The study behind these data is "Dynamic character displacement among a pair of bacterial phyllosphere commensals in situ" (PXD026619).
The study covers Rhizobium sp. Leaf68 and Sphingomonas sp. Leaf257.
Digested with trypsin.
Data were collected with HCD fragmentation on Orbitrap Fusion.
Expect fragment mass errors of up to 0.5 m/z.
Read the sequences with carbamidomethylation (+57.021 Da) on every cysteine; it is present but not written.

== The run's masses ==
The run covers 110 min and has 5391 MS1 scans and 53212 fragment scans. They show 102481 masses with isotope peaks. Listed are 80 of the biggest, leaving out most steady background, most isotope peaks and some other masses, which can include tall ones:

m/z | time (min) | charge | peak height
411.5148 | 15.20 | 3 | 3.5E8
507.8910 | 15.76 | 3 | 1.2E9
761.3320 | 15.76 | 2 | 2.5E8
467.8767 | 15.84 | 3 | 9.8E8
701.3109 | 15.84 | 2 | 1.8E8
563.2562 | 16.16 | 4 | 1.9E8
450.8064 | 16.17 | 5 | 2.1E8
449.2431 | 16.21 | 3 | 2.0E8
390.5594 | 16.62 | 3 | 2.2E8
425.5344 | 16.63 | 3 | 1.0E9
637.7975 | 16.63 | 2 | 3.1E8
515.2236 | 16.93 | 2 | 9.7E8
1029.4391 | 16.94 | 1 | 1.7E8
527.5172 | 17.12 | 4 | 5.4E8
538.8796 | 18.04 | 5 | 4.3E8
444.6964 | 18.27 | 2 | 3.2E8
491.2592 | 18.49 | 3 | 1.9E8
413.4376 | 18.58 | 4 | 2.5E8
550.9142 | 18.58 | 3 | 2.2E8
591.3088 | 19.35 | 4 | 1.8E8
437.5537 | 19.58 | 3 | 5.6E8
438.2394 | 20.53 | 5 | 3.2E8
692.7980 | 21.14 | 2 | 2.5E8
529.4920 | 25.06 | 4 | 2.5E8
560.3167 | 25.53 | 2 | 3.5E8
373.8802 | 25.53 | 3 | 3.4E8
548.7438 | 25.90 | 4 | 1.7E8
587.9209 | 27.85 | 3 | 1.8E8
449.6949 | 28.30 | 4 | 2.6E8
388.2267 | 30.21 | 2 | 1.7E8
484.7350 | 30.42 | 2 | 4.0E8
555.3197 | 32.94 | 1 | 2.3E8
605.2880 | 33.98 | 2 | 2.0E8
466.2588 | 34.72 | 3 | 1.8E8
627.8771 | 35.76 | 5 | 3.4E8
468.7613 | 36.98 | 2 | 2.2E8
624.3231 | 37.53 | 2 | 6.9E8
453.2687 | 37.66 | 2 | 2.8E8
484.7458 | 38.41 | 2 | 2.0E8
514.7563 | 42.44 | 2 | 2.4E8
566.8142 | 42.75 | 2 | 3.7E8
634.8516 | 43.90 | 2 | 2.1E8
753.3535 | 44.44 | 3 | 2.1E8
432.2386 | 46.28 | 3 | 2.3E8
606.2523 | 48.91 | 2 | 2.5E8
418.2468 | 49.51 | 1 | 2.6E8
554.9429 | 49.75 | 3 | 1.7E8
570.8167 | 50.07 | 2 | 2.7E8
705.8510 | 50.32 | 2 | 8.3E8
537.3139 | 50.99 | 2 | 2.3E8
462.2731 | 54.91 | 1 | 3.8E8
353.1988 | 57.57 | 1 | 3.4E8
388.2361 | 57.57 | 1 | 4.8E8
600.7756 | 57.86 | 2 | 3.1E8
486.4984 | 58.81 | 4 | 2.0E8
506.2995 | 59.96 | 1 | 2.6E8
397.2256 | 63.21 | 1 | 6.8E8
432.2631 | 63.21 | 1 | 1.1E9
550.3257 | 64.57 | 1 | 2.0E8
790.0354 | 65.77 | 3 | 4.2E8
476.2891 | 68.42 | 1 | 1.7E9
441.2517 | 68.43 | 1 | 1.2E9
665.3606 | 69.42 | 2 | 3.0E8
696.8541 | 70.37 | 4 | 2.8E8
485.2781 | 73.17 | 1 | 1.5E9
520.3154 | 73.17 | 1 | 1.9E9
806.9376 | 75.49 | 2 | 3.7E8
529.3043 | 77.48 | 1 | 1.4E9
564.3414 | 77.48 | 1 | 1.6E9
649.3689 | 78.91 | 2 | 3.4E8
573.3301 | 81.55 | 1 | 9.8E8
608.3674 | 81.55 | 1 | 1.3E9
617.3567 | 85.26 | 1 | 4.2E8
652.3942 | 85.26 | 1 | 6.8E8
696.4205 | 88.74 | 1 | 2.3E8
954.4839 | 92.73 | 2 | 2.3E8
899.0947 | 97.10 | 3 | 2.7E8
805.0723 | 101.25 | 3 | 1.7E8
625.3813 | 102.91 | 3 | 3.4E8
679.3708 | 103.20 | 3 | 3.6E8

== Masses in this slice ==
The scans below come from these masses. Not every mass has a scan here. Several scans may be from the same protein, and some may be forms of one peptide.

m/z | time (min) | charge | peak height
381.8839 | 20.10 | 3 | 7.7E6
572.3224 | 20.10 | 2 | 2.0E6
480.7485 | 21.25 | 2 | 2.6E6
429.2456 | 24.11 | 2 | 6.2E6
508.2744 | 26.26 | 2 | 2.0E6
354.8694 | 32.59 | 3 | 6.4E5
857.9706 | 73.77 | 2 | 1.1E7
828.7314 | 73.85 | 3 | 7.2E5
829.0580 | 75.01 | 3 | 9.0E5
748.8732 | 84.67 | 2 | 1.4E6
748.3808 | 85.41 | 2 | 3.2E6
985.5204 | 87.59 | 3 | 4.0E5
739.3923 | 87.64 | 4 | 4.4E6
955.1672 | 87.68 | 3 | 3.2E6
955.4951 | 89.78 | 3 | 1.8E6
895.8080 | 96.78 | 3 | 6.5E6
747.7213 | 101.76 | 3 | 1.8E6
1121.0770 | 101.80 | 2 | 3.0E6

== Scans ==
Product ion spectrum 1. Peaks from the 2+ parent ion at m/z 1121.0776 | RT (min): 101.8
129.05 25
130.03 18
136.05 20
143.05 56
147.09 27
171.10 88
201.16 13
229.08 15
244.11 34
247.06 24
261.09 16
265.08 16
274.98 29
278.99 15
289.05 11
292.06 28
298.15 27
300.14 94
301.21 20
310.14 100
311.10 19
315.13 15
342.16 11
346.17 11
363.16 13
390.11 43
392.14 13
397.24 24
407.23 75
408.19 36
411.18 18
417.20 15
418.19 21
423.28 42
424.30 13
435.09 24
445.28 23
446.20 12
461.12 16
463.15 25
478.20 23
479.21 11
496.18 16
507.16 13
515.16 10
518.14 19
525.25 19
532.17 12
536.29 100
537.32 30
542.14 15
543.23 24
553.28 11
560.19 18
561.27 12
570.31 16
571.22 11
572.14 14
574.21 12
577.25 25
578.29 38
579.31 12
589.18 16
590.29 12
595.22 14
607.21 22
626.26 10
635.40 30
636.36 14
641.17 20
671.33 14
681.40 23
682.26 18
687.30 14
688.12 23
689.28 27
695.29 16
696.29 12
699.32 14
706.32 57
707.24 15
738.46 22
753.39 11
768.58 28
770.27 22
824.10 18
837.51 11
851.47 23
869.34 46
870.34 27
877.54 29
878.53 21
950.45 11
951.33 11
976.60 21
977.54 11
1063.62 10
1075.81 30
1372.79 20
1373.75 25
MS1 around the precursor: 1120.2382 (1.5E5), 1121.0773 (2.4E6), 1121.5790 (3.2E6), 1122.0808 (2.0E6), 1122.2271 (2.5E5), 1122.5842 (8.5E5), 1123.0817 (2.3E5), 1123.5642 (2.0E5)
Peaks accounted for:
y1-H2O 129.05
Y immonium 136.05
a2 143.05
y1 147.09
b2 171.10
b3 300.14
y2 310.14
y3 423.28
y3 13C 424.30
b4-H2O 445.28
b4 463.15
y4 536.29
y4 13C 537.32
b5-H2O 560.19
b5 578.29
b5 13C 579.31
y5 635.40
y5 13C 636.36
b6-NH3 689.28
b6 706.32
b6 13C 707.24
y13 2+ 768.58
b7 869.34
b7 13C 870.34
y7 877.54
y8 976.60
y8 13C 977.54
y9 1075.81
y12 1372.79
Assignment: AVEYDQYPAEVVNQVLIYK [99%]
Source protein: TonB-dependent receptor (N4G62_09630, A0ABU5LQV5, Sphingomonas sanguinis)

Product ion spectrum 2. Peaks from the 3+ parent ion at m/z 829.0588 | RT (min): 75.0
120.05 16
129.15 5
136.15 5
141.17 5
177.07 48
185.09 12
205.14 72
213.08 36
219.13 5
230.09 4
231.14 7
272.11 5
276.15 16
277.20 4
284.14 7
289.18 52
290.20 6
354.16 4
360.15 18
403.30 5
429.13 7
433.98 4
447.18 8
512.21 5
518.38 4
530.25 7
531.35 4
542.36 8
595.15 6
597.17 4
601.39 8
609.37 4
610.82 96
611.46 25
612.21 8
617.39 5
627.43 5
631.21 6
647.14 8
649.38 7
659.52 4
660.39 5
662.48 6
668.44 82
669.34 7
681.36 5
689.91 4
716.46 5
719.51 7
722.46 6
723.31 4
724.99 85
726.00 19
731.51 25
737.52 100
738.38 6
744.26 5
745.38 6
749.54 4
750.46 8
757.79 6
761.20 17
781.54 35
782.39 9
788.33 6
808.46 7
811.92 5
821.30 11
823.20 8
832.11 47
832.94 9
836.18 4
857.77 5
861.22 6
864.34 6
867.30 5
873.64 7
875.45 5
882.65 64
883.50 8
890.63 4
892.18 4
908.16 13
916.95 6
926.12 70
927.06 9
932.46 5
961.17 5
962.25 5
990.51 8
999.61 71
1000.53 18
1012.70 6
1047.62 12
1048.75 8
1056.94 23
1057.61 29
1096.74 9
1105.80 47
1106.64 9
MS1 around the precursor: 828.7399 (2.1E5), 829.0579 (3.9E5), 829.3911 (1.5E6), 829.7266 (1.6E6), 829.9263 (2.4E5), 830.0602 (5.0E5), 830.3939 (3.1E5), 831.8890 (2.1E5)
Peaks accounted for:
F immonium 120.05
a2 177.07
b2 205.14
b3 276.15
y2 289.18
y11 2+ 610.82
y6 649.38
y12 2+ 668.44
b7 722.46
y13 2+ 724.99
y20 3+ 737.52
y7 750.46
y21 3+ 761.20
y14 2+ 781.54
y15 2+ 832.11
y16 2+ 882.65
y17 2+ 926.12
y9-NH3 or y18-H2O 2+ 990.51
y18 2+ 999.61
y19 2+ 1056.94
y20-H2O 2+ 1096.74
y20 2+ 1105.80
Assignment: GFAPDFSTTLLN[+0.9840]GREQTSTGDNR [95%]
Source protein: TonB-dependent receptor (N4G62_09630, A0ABU5LQV5, Sphingomonas sanguinis)

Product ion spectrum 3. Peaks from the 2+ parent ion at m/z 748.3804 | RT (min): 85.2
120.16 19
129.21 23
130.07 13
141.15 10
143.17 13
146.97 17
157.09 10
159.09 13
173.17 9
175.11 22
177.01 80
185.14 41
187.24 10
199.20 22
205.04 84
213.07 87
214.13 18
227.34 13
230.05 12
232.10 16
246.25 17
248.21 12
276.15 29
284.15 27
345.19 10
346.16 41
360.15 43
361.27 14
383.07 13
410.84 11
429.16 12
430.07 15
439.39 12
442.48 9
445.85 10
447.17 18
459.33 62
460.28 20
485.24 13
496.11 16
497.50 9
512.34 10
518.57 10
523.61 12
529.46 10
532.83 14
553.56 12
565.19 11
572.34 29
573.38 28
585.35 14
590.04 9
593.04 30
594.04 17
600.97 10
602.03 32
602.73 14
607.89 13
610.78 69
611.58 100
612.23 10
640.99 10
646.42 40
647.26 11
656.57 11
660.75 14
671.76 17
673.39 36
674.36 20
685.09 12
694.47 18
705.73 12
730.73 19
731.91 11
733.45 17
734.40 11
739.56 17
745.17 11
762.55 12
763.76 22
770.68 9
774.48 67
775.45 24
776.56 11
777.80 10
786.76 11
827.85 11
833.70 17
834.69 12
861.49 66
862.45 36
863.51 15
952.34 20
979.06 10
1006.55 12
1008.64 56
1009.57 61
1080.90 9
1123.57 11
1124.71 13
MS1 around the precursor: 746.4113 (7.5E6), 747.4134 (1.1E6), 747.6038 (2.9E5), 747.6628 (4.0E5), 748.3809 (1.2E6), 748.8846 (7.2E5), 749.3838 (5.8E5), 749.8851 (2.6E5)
Compared with scan 2, this peptide measures about 989.41 Da lighter. Recurring here: scan 2's b2 and b3. Moved by the same mass, divided by the ion's charge: that scan's y20 2+ to 610.78 (y11 2+ here).
Peaks accounted for:
F immonium 120.16
y1-H2O 157.09
y1 175.11
a2 177.01
b2 205.04
y2 232.10
a3 248.21
b3 276.15
a4 345.19
y3 346.16
y4 459.33
y4 13C 460.28
y5 572.34
y11 2+ 610.78
y12 2+ 646.42
y6 673.39
y6 13C 674.36
p-H2O 2+ 739.56
y7 774.48
y7 13C 775.45
y8 861.49
y8 13C 862.45
y9 1008.64
y10 1123.57
Assignment: GFAPDFSTTLLNGR [99%]
Source protein: TonB-dependent receptor (N4G62_09630, A0ABU5LQV5, Sphingomonas sanguinis)

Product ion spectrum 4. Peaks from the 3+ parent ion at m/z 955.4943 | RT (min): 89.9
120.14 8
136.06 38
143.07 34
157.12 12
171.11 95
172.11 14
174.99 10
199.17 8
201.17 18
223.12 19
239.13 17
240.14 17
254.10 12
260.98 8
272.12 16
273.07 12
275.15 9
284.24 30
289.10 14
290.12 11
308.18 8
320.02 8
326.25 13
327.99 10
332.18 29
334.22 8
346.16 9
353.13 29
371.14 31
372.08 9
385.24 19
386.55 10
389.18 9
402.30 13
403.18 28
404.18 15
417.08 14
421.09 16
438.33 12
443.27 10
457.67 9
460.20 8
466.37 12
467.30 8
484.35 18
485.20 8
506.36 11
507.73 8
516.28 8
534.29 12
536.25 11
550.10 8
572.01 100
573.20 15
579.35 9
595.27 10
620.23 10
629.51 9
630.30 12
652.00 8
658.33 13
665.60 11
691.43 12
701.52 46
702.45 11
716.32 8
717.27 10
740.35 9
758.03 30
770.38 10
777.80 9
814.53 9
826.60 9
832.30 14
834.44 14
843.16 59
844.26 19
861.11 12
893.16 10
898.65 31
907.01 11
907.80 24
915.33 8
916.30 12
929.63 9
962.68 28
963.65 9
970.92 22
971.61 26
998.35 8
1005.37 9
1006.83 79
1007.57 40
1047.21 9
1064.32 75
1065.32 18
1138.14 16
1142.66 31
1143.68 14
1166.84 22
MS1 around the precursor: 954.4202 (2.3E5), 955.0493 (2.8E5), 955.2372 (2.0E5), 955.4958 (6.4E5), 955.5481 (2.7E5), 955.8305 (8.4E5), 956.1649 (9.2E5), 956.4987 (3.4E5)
Peaks accounted for:
F immonium 120.14
Y immonium 136.06
a2 143.07
y1-H2O 157.12
b2 171.11
y1 174.99
b3 284.24
b4 371.14
b4 13C 372.08
y3 385.24
b5-H2O 516.28
b5 534.29
y10 2+ 572.01
y11 2+ 629.51
y13 2+ 701.52
y14 2+ 758.03
y15 2+ 814.53
y16 2+ 843.16
y17 2+ 907.01
y18 2+ 970.92
y19 2+ 1006.83
y20 2+ 1064.32
y10 1142.66
y10 13C 1143.68
Assignment: VALSYGFDAQQGLISGN[+0.9840]GGNPYLRPIR [85%]
Source protein: a variant or close relative of TonB-dependent receptor (N4G62_09630, A0ABU5LQV5, Sphingomonas sanguinis)

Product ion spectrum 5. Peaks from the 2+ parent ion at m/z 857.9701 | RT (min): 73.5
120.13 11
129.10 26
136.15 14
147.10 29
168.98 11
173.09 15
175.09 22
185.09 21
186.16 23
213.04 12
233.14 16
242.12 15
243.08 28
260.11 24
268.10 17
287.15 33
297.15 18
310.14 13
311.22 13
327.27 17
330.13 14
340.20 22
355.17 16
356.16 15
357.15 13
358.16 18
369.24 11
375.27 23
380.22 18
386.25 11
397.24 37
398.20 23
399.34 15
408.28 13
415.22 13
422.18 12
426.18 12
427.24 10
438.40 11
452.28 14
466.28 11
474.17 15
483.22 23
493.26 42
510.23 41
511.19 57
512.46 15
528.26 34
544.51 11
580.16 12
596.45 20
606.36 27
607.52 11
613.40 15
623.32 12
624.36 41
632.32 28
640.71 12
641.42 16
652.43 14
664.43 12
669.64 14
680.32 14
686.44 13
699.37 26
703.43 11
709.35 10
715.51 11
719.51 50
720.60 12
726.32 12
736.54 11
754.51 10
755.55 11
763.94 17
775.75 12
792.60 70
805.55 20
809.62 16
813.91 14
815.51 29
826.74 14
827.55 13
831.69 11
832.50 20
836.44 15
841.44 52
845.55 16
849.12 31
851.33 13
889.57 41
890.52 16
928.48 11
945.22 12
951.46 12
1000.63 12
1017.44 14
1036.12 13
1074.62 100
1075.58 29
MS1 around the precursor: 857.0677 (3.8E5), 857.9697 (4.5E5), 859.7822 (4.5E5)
Peaks accounted for:
y1-H2O 129.10
y1 147.10
b2 173.09
y2 260.11
b3 287.15
b4-H2O 340.20
b4 358.16
y3 375.27
b5-H2O 397.24
b5 415.22
y4 474.17
b6-H2O 510.23
b6-NH3 511.19
b6 528.26
a7 613.40
b7-H2O 623.32
b7-NH3 624.36
y6 632.32
b7 641.42
b8-H2O 680.32
y7 719.51
y7 13C 720.60
y8-NH3 815.51
y8 832.50
p-H2O 2+ 849.12
y9 889.57
y9 13C 890.52
y11 1074.62
y11 13C 1075.58
Assignment: TANAGLIGQGLSGTVDLK [99%]
Source protein: TonB-dependent receptor (N4G62_09630, A0ABU5LQV5, Sphingomonas sanguinis)

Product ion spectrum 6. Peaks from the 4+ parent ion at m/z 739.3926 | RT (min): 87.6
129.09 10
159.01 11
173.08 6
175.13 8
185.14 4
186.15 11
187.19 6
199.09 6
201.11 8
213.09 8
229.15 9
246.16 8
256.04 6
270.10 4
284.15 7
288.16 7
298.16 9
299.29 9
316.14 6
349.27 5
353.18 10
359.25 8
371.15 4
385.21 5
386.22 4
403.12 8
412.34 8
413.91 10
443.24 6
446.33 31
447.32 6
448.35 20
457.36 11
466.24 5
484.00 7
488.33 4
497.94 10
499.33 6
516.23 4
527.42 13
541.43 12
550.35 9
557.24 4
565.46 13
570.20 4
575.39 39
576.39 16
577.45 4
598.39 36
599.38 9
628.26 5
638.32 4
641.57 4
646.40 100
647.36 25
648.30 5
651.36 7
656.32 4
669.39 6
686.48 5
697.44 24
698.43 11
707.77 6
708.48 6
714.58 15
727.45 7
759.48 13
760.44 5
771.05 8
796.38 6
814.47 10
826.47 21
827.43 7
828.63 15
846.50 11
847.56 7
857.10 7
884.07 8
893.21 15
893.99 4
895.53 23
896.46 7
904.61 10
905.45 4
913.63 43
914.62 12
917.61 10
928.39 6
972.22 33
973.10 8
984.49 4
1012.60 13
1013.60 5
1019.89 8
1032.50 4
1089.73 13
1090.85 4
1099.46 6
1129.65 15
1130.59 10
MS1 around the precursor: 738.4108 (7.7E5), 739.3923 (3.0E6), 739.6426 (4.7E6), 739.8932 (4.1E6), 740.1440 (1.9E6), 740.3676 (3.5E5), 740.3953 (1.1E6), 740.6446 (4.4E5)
Peaks accounted for:
y1 175.13
y2-NH3 229.15
y2 246.16
b6 2+ 349.27
y3 359.25
b7 2+ 413.91
y4 446.33
y4 13C 447.32
b8 2+ 457.36
b4 499.33
b10 2+ 550.35
y11 2+ 565.46
y5 575.39
y5 13C 576.39
b5 598.39
b5 13C 599.38
y6 646.40
y6 13C 647.36
b6 697.44
b6 13C 698.43
y14 2+ 714.58
y7 759.48
y7 13C 760.44
y15 2+ 771.05
b7 826.47
b7 13C 827.43
y16 2+ 828.63
y8 846.50
y8 13C 847.56
y17-H2O 2+ 884.07
y17 2+ 893.21
b8-H2O or y26 3+ 895.53
b17-H2O 2+ 904.61
b17 2+ 913.63
y9 917.61
y19 2+ 972.22
b9 1012.60
b9 13C 1013.60
y10 1032.50
b21-H2O 2+ 1089.73
y11 1129.65
y11 13C 1130.59
Assignment: NRDLVVESVSAEDIGKLPDASIAESIAR [99%]
Source protein: TonB-dependent receptor (N4G62_09630, A0ABU5LQV5, Sphingomonas sanguinis)

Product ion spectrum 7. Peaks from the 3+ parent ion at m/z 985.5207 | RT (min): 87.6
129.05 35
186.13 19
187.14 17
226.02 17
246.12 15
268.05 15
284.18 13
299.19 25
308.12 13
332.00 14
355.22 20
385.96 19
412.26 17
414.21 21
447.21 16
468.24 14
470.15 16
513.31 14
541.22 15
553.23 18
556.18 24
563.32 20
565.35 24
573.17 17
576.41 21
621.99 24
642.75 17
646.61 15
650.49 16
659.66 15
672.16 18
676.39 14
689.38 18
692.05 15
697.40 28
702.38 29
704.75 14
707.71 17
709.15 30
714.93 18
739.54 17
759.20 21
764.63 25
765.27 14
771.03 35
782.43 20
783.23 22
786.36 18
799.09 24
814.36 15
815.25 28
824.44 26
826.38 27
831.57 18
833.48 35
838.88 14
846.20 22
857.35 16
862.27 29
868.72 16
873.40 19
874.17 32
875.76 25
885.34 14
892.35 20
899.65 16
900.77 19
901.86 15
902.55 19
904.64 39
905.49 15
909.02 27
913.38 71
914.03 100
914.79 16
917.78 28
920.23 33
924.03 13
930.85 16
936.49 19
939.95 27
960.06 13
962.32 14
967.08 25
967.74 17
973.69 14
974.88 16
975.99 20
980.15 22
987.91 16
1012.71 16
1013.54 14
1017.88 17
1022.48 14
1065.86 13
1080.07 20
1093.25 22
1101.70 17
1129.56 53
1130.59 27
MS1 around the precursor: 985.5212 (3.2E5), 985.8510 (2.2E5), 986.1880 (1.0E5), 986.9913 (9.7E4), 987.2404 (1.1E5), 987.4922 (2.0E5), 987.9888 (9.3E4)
Same neutral mass as scan 6, at another charge and at about the same time. The peaks in common include that scan's b6, b7, y2, y11 and y15 2+.
Peaks accounted for:
y2 246.12
b12 2+ 650.49
b6 697.40
y15 2+ 771.03
b7 826.38
b17-H2O 2+ 904.64
b8 or b17 2+ 913.38
y11 1129.56
y11 13C 1130.59
Assignment: NRDLVVESVSAEDIGKLPDASIAESIAR [99%]
Source protein: TonB-dependent receptor (N4G62_09630, A0ABU5LQV5, Sphingomonas sanguinis)

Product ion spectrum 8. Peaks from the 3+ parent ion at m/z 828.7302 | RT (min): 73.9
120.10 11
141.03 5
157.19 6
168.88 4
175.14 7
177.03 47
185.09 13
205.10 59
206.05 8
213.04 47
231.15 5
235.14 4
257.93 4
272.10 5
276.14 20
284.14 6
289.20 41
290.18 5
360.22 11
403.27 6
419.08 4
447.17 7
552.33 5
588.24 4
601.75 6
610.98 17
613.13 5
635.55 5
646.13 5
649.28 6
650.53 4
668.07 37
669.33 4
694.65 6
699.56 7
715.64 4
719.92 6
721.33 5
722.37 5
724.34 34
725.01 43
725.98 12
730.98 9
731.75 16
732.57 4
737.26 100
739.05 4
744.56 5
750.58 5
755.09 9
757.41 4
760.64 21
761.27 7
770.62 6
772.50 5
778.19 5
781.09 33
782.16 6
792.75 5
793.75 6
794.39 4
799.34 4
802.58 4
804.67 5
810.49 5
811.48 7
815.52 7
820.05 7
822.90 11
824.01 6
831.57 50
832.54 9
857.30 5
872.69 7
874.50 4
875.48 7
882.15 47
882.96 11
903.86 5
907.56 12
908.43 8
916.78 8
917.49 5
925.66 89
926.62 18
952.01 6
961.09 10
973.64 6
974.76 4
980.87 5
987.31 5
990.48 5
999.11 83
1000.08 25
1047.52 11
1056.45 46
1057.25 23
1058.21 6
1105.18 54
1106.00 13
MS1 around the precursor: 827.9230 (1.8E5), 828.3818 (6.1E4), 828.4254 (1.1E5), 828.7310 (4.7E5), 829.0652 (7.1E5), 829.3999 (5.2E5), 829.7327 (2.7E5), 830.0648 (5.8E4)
Compared with scan 2, the neutral mass is about 0.99 Da lighter. The peaks in common include scan 2's y6, y11 2+, y12 2+, y14 2+, y16 2+, y17 2+, y19 2+ and y20 3+.
Peaks accounted for:
F immonium 120.10
y1 175.14
a2 177.03
b2 205.10
b3 276.14
y2 289.20
y11 2+ 610.98
y6 649.28
y12 2+ 668.07
b7 722.37
y13 2+ 724.34
y20 3+ 737.26
y14 2+ 781.09
y15 2+ 831.57
y16 2+ 882.15
y17 2+ 925.66
y18 2+ 999.11
y19-H2O 2+ 1047.52
y19 2+ 1056.45
y20 2+ 1105.18
Assignment: GFAPDFSTTLLNGREQTSTGDNR [99%]
Source protein: TonB-dependent receptor (N4G62_09630, A0ABU5LQV5, Sphingomonas sanguinis)

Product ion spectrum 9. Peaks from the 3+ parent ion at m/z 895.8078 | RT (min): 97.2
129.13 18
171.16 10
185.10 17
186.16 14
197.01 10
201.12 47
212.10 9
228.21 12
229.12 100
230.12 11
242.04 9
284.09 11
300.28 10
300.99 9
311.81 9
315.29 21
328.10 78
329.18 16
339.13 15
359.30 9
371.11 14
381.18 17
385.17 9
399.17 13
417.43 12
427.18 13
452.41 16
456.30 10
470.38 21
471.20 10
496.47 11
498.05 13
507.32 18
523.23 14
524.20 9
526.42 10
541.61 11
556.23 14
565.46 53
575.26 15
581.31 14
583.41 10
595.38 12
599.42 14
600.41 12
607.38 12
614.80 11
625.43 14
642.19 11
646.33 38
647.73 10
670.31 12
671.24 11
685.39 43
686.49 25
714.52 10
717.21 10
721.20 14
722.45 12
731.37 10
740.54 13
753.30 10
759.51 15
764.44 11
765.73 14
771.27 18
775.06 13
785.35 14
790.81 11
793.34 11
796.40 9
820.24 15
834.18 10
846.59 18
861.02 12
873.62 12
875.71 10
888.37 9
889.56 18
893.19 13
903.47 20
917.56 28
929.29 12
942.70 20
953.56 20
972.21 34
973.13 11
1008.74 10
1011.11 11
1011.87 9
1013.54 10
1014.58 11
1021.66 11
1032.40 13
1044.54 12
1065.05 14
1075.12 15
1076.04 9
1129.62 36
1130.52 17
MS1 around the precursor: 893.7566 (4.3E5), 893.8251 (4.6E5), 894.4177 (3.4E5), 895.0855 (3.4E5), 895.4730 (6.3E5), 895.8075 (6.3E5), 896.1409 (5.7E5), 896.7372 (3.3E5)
Peaks accounted for:
a2 201.12
b2 229.12
b3 328.10
y3 359.30
b4 427.18
b5 556.23
y11 2+ 565.46
y5 575.26
y6 646.33
y13 2+ 685.39
y14 2+ 714.52
y7 759.51
y8 846.59
y17 2+ 893.19
y9 917.56
y19 2+ 972.21
y20 2+ 1021.66
y21 2+ 1065.05
y11 1129.62
y11 13C 1130.52
Assignment: DLVVESVSAEDIGKLPDASIAESIAR selected as M+1 [99%]
Source protein: TonB-dependent receptor (N4G62_09630, A0ABU5LQV5, Sphingomonas sanguinis)

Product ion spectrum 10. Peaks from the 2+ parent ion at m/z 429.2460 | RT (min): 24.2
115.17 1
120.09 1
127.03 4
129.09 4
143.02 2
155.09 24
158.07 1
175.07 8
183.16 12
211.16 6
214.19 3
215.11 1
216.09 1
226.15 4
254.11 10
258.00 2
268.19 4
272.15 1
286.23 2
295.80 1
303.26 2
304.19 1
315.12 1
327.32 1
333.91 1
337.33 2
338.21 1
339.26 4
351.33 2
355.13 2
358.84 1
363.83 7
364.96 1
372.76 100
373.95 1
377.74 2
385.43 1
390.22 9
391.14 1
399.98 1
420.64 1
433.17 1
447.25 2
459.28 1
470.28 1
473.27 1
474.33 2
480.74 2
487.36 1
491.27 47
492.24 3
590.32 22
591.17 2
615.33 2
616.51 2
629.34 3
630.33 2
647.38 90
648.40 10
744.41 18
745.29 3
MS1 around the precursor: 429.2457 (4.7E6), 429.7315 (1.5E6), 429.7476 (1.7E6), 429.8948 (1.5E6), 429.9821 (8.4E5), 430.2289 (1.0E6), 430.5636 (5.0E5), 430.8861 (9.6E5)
Peaks accounted for:
y1 175.07
a2 183.16
b2 211.16
b3 268.19
y2-NH3 286.23
y2 303.26
a4 339.26
y7 2+ 372.76
y3 390.22
y3 13C 391.14
y4 491.27
y4 13C 492.24
y5 590.32
y5 13C 591.17
y6-H2O 629.34
y6 647.38
y6 13C 648.40
y7 744.41
y7 13C 745.29
Assignment: LPGVTSQR [99%]
Source protein: TonB-dependent receptor (N4G62_09630, A0ABU5LQV5, Sphingomonas sanguinis)

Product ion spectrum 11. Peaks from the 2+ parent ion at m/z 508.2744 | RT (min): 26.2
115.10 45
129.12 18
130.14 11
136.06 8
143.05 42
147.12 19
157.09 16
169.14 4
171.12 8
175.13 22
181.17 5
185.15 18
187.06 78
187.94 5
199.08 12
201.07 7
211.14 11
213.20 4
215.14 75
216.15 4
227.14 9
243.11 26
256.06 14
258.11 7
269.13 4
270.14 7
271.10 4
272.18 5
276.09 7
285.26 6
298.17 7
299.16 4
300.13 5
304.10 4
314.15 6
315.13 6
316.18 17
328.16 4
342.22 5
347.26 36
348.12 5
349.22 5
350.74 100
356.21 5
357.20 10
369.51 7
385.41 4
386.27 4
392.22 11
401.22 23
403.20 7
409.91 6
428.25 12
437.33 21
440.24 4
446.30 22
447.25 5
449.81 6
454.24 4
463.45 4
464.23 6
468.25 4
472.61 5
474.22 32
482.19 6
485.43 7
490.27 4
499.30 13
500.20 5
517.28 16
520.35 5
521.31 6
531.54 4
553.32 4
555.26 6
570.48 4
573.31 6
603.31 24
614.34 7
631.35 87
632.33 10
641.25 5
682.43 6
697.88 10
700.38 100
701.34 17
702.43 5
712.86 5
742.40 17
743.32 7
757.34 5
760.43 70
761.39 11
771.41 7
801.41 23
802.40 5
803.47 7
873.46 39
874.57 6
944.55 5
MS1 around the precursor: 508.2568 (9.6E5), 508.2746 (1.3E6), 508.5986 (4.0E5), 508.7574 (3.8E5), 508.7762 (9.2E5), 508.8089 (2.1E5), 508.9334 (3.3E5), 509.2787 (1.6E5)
Peaks accounted for:
a2 115.10
y1-H2O 129.12
b2 143.05
y1 147.12
b3 256.06
y2-H2O 258.11
y2 276.09
y6 2+ 316.18
y3 347.26
a4 357.20
y4-H2O or y8-H2O 2+ 428.25
y8 2+ 437.33
y4 446.30
y4 13C 447.25
b5-NH3 482.19
y5 517.28
b6-NH3 553.32
y6-NH3 614.34
y6 631.35
y6 13C 632.33
y7-H2O 742.40
y7 760.43
y7 13C 761.39
y8 873.46
y8 13C 874.57
y9 944.55
Assignment: AALENAVAEK [99%]
Source protein: TonB-dependent receptor (N4G62_09630, A0ABU5LQV5, Sphingomonas sanguinis)

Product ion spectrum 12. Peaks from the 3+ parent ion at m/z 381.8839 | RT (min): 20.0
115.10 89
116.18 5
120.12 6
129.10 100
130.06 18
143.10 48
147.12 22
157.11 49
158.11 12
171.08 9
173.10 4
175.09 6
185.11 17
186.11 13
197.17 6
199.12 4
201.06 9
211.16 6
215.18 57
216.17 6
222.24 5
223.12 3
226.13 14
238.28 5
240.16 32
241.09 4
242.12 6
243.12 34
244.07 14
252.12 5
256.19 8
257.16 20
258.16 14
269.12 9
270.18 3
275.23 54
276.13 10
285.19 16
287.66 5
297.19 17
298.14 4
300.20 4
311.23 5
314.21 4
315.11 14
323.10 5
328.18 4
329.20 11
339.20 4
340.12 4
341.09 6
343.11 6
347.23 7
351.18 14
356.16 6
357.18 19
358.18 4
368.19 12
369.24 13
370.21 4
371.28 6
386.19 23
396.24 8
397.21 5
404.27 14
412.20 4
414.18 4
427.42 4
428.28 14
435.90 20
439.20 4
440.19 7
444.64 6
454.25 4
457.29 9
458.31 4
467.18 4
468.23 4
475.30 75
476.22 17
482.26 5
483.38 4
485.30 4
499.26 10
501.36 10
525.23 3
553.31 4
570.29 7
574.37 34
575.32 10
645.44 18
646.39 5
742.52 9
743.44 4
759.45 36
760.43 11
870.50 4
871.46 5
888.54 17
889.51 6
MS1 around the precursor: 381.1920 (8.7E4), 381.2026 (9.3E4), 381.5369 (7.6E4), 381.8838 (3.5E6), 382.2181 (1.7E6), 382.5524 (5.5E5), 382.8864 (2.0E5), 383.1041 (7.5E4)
Relative to scan 11, the neutral mass is about 128.10 Da heavier. Shared peaks include that scan's b2, b3 and y1. Moved by the same mass: that scan's y2 to 404.27 (y3 here), y3 to 475.30 (y4 here), y4 to 574.37 (y5 here), y5 to 645.44 (y6 here), y6 to 759.45 (y7 here).
Peaks accounted for:
a2 115.10
y1-H2O 129.10
b2 143.10
y1 147.12
b3 256.19
y2 275.23
y5 2+ 287.66
y8 3+ 297.19
y3 404.27
y4-H2O 457.29
y4 475.30
y4 13C 476.22
b5 or b10 2+ 499.26
y9 2+ 501.36
b6 570.29
y5 574.37
y5 13C 575.32
y6 645.44
y6 13C 646.39
y7 759.45
y7 13C 760.43
y8 888.54
y8 13C 889.51
Assignment: AALENAVAEKK [99%]
Source protein: TonB-dependent receptor (N4G62_09630, A0ABU5LQV5, Sphingomonas sanguinis)

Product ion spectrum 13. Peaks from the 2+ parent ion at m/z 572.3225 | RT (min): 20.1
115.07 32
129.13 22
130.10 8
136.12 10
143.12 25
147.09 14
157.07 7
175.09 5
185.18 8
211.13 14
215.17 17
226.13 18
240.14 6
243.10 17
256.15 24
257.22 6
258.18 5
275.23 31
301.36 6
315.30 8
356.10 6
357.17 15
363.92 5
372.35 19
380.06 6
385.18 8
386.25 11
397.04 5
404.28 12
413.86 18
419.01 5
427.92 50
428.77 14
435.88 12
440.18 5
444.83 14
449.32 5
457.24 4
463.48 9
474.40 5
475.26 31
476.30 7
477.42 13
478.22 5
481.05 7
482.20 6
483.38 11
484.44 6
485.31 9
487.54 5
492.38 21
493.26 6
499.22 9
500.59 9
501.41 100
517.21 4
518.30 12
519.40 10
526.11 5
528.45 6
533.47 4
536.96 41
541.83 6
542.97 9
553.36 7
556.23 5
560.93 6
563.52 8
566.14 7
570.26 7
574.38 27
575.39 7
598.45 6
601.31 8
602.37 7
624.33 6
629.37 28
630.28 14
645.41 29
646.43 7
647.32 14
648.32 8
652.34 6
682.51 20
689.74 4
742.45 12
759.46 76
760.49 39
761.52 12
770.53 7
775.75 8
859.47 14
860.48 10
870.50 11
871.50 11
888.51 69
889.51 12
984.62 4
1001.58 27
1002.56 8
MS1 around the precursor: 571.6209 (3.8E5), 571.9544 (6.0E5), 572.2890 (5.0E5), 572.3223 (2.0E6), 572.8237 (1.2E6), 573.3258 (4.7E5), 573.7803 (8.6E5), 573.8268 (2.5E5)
Same neutral mass as scan 12, in a different charge state and at about the same time. Shared peaks include that scan's y2, y3, y4, y5, y6, y7, y8 and y9 2+.
Peaks accounted for:
a2 115.07
y1-H2O 129.13
b2 143.12
y1 147.09
b3 256.15
y2 275.23
a4 357.17
b4 385.18
y3-H2O 386.25
y3 404.28
y8 2+ 444.83
y4-H2O 457.24
y4 475.26
y4 13C 476.30
b5 499.22
y9 2+ 501.41
y10 2+ 536.96
b6-NH3 553.36
b6 570.26
y5 574.38
y5 13C 575.39
y6 645.41
y6 13C 646.43
b7-NH3 652.34
y7-NH3 742.45
y7 759.46
y7 13C 760.49
y8-H2O 870.50
y8 888.51
y8 13C 889.51
y9-NH3 984.62
y9 1001.58
y9 13C 1002.56
Assignment: AALENAVAEKK [99%]
Source protein: TonB-dependent receptor (N4G62_09630, A0ABU5LQV5, Sphingomonas sanguinis)

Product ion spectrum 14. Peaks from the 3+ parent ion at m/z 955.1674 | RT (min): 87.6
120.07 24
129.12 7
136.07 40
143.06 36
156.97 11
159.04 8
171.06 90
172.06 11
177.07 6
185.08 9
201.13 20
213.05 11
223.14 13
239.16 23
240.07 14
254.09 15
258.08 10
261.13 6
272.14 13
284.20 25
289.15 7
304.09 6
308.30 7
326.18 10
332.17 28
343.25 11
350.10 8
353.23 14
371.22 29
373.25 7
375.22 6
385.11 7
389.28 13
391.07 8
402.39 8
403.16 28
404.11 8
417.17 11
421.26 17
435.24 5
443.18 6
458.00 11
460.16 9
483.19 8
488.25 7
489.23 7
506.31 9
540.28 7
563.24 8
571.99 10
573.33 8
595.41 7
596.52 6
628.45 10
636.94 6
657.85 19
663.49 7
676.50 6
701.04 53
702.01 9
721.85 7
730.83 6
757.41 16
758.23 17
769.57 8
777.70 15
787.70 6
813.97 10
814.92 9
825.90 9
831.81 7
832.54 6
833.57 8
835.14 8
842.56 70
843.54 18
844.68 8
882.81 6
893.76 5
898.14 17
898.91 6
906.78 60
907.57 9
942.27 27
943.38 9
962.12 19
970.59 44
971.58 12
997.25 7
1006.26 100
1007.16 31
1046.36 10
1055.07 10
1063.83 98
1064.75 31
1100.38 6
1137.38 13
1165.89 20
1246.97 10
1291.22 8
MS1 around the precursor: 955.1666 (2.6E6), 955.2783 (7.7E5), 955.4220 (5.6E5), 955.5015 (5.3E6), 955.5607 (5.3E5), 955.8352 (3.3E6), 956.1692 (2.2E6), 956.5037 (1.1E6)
Relative to scan 4, the neutral mass is about 0.98 Da lighter. The peaks in common include that scan's b3, b4, y3, y10 2+, y13 2+, y17 2+, y18 2+ and y20 2+.
Peaks accounted for:
F immonium 120.07
Y immonium 136.07
a2 143.06
b2 171.06
b3 284.20
a4 343.25
b4-H2O 353.23
b4 371.22
y3 385.11
y7 2+ 458.00
y10 2+ 571.99
b6-H2O 573.33
y13 2+ 701.04
y14 2+ 757.41
y22 3+ 777.70
y15 2+ 813.97
y16-H2O 2+ 833.57
y16 2+ 842.56
y17 2+ 906.78
y18 2+ 970.59
y19 2+ 1006.26
y20 2+ 1063.83
y21 2+ 1137.38
y22 2+ 1165.89
Assignment: VALSYGFDAQQGLISGNGGNPYLRPIR [99%]
Source protein: a variant or close relative of TonB-dependent receptor (N4G62_09630, A0ABU5LQV5, Sphingomonas sanguinis)

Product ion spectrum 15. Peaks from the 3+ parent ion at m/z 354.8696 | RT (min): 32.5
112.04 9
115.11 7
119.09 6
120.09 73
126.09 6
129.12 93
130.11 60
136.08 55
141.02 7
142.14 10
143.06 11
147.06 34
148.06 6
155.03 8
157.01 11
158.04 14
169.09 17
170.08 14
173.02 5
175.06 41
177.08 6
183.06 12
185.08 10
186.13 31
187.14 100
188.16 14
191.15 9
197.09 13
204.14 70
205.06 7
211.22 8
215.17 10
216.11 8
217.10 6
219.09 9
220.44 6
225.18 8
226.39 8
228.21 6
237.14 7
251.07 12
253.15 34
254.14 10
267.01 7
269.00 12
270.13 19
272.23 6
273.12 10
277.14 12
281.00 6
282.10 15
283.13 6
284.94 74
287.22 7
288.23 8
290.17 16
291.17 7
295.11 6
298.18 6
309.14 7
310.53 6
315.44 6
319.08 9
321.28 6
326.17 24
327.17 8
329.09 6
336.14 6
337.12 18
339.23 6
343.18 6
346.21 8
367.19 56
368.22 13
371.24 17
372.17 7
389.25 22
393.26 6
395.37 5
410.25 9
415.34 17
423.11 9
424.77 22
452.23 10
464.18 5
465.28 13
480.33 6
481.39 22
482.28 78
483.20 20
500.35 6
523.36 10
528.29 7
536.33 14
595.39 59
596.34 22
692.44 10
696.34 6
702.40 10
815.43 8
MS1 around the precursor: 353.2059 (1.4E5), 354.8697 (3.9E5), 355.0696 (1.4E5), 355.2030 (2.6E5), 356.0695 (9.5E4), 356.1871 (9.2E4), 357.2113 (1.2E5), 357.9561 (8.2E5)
Peaks accounted for:
y1-H2O 129.12
Y immonium 136.08
y1 147.06
y2-H2O or b3 2+ 186.13
a2 187.14
b2-H2O 197.09
y2 204.14
b2 215.17
y5 2+ 298.18
y3 367.19
y3 13C 368.22
b3 371.24
y7 2+ 424.77
y8 2+ 481.39
y4 482.28
y4 13C 483.20
y5 595.39
y5 13C 596.34
y6 692.44
b6 696.34
Assignment: TIRPLDYGK [98%]
Source protein: TonB-dependent receptor (N4G62_09630, A0ABU5LQV5, Sphingomonas sanguinis)

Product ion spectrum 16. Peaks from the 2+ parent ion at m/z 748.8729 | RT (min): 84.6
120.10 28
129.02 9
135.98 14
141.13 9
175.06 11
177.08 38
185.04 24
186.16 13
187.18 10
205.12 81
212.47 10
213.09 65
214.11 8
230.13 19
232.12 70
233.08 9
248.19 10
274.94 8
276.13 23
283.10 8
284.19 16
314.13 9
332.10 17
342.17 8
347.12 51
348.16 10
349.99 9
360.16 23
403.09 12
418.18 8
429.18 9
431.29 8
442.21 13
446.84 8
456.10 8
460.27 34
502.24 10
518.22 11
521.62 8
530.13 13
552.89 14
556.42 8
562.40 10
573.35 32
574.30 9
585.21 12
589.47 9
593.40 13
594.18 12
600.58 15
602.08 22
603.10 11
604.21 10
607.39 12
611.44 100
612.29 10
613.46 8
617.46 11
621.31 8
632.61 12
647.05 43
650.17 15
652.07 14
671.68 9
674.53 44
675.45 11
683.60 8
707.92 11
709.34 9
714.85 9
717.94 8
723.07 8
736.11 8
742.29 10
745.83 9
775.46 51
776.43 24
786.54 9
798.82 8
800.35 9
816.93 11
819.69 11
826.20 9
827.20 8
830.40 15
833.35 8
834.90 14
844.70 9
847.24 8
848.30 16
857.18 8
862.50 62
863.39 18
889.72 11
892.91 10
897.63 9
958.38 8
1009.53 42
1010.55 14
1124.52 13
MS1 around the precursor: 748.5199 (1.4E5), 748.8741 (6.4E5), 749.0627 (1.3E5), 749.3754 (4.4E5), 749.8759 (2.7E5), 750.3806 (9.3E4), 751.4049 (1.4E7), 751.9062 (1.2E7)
Against scan 3, the neutral mass is about 0.98 Da heavier. Shared peaks include scan 3's b2, b3, y1 and y2.
Peaks accounted for:
F immonium 120.10
y1 175.06
a2 177.08
b2 205.12
y2 232.12
a3 248.19
b3 276.13
y3 347.12
y4-H2O 442.21
y4 460.27
y5-NH3 556.42
y5 573.35
y5 13C 574.30
a6 607.39
y11 2+ 611.44
y12 2+ 647.05
y6 674.53
y6 13C 675.45
y7 775.46
y7 13C 776.43
y8 862.50
y8 13C 863.39
y9 1009.53
y9 13C 1010.55
y10 1124.52
Assignment: GFAPDFSTTLLN[+0.9840]GR [99%]
Source protein: TonB-dependent receptor (N4G62_09630, A0ABU5LQV5, Sphingomonas sanguinis)

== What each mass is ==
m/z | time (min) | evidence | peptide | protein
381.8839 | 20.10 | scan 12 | AALENAVAEKK | TonB-dependent receptor (A0ABU5LQV5)
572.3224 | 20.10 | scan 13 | AALENAVAEKK | TonB-dependent receptor (A0ABU5LQV5)
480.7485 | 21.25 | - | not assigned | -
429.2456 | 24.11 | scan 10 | LPGVTSQR | TonB-dependent receptor (A0ABU5LQV5)
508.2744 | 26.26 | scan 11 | AALENAVAEK | TonB-dependent receptor (A0ABU5LQV5)
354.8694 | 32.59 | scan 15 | TIRPLDYGK | TonB-dependent receptor (A0ABU5LQV5)
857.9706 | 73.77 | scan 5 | TANAGLIGQGLSGTVDLK | TonB-dependent receptor (A0ABU5LQV5)
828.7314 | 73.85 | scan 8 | GFAPDFSTTLLNGREQTSTGDNR | TonB-dependent receptor (A0ABU5LQV5)
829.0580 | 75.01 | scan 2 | GFAPDFSTTLLN[+0.9840]GREQTSTGDNR | TonB-dependent receptor (A0ABU5LQV5)
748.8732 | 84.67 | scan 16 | GFAPDFSTTLLN[+0.9840]GR | TonB-dependent receptor (A0ABU5LQV5)
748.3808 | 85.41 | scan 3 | GFAPDFSTTLLNGR | TonB-dependent receptor (A0ABU5LQV5)
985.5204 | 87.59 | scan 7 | NRDLVVESVSAEDIGKLPDASIAESIAR | TonB-dependent receptor (A0ABU5LQV5)
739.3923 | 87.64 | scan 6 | NRDLVVESVSAEDIGKLPDASIAESIAR | TonB-dependent receptor (A0ABU5LQV5)
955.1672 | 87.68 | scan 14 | VALSYGFDAQQGLISGNGGNPYLRPIR | a variant or close relative of TonB-dependent receptor (A0ABU5LQV5)
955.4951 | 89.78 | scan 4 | VALSYGFDAQQGLISGN[+0.9840]GGNPYLRPIR | a variant or close relative of TonB-dependent receptor (A0ABU5LQV5)
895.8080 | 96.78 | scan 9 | DLVVESVSAEDIGKLPDASIAESIAR selected as M+1 | TonB-dependent receptor (A0ABU5LQV5)
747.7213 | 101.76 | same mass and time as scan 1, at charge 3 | AVEYDQYPAEVVNQVLIYK | TonB-dependent receptor (A0ABU5LQV5)
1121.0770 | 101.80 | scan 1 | AVEYDQYPAEVVNQVLIYK | TonB-dependent receptor (A0ABU5LQV5)

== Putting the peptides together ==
- Scans 1, 2, 3, 4, 5, 6, 7, 8, 9, 10, 11, 12, 13, 14, 15 and 16: 11 peptides of TonB-dependent receptor (N4G62_09630, A0ABU5LQV5, Sphingomonas sanguinis) or of its close relatives.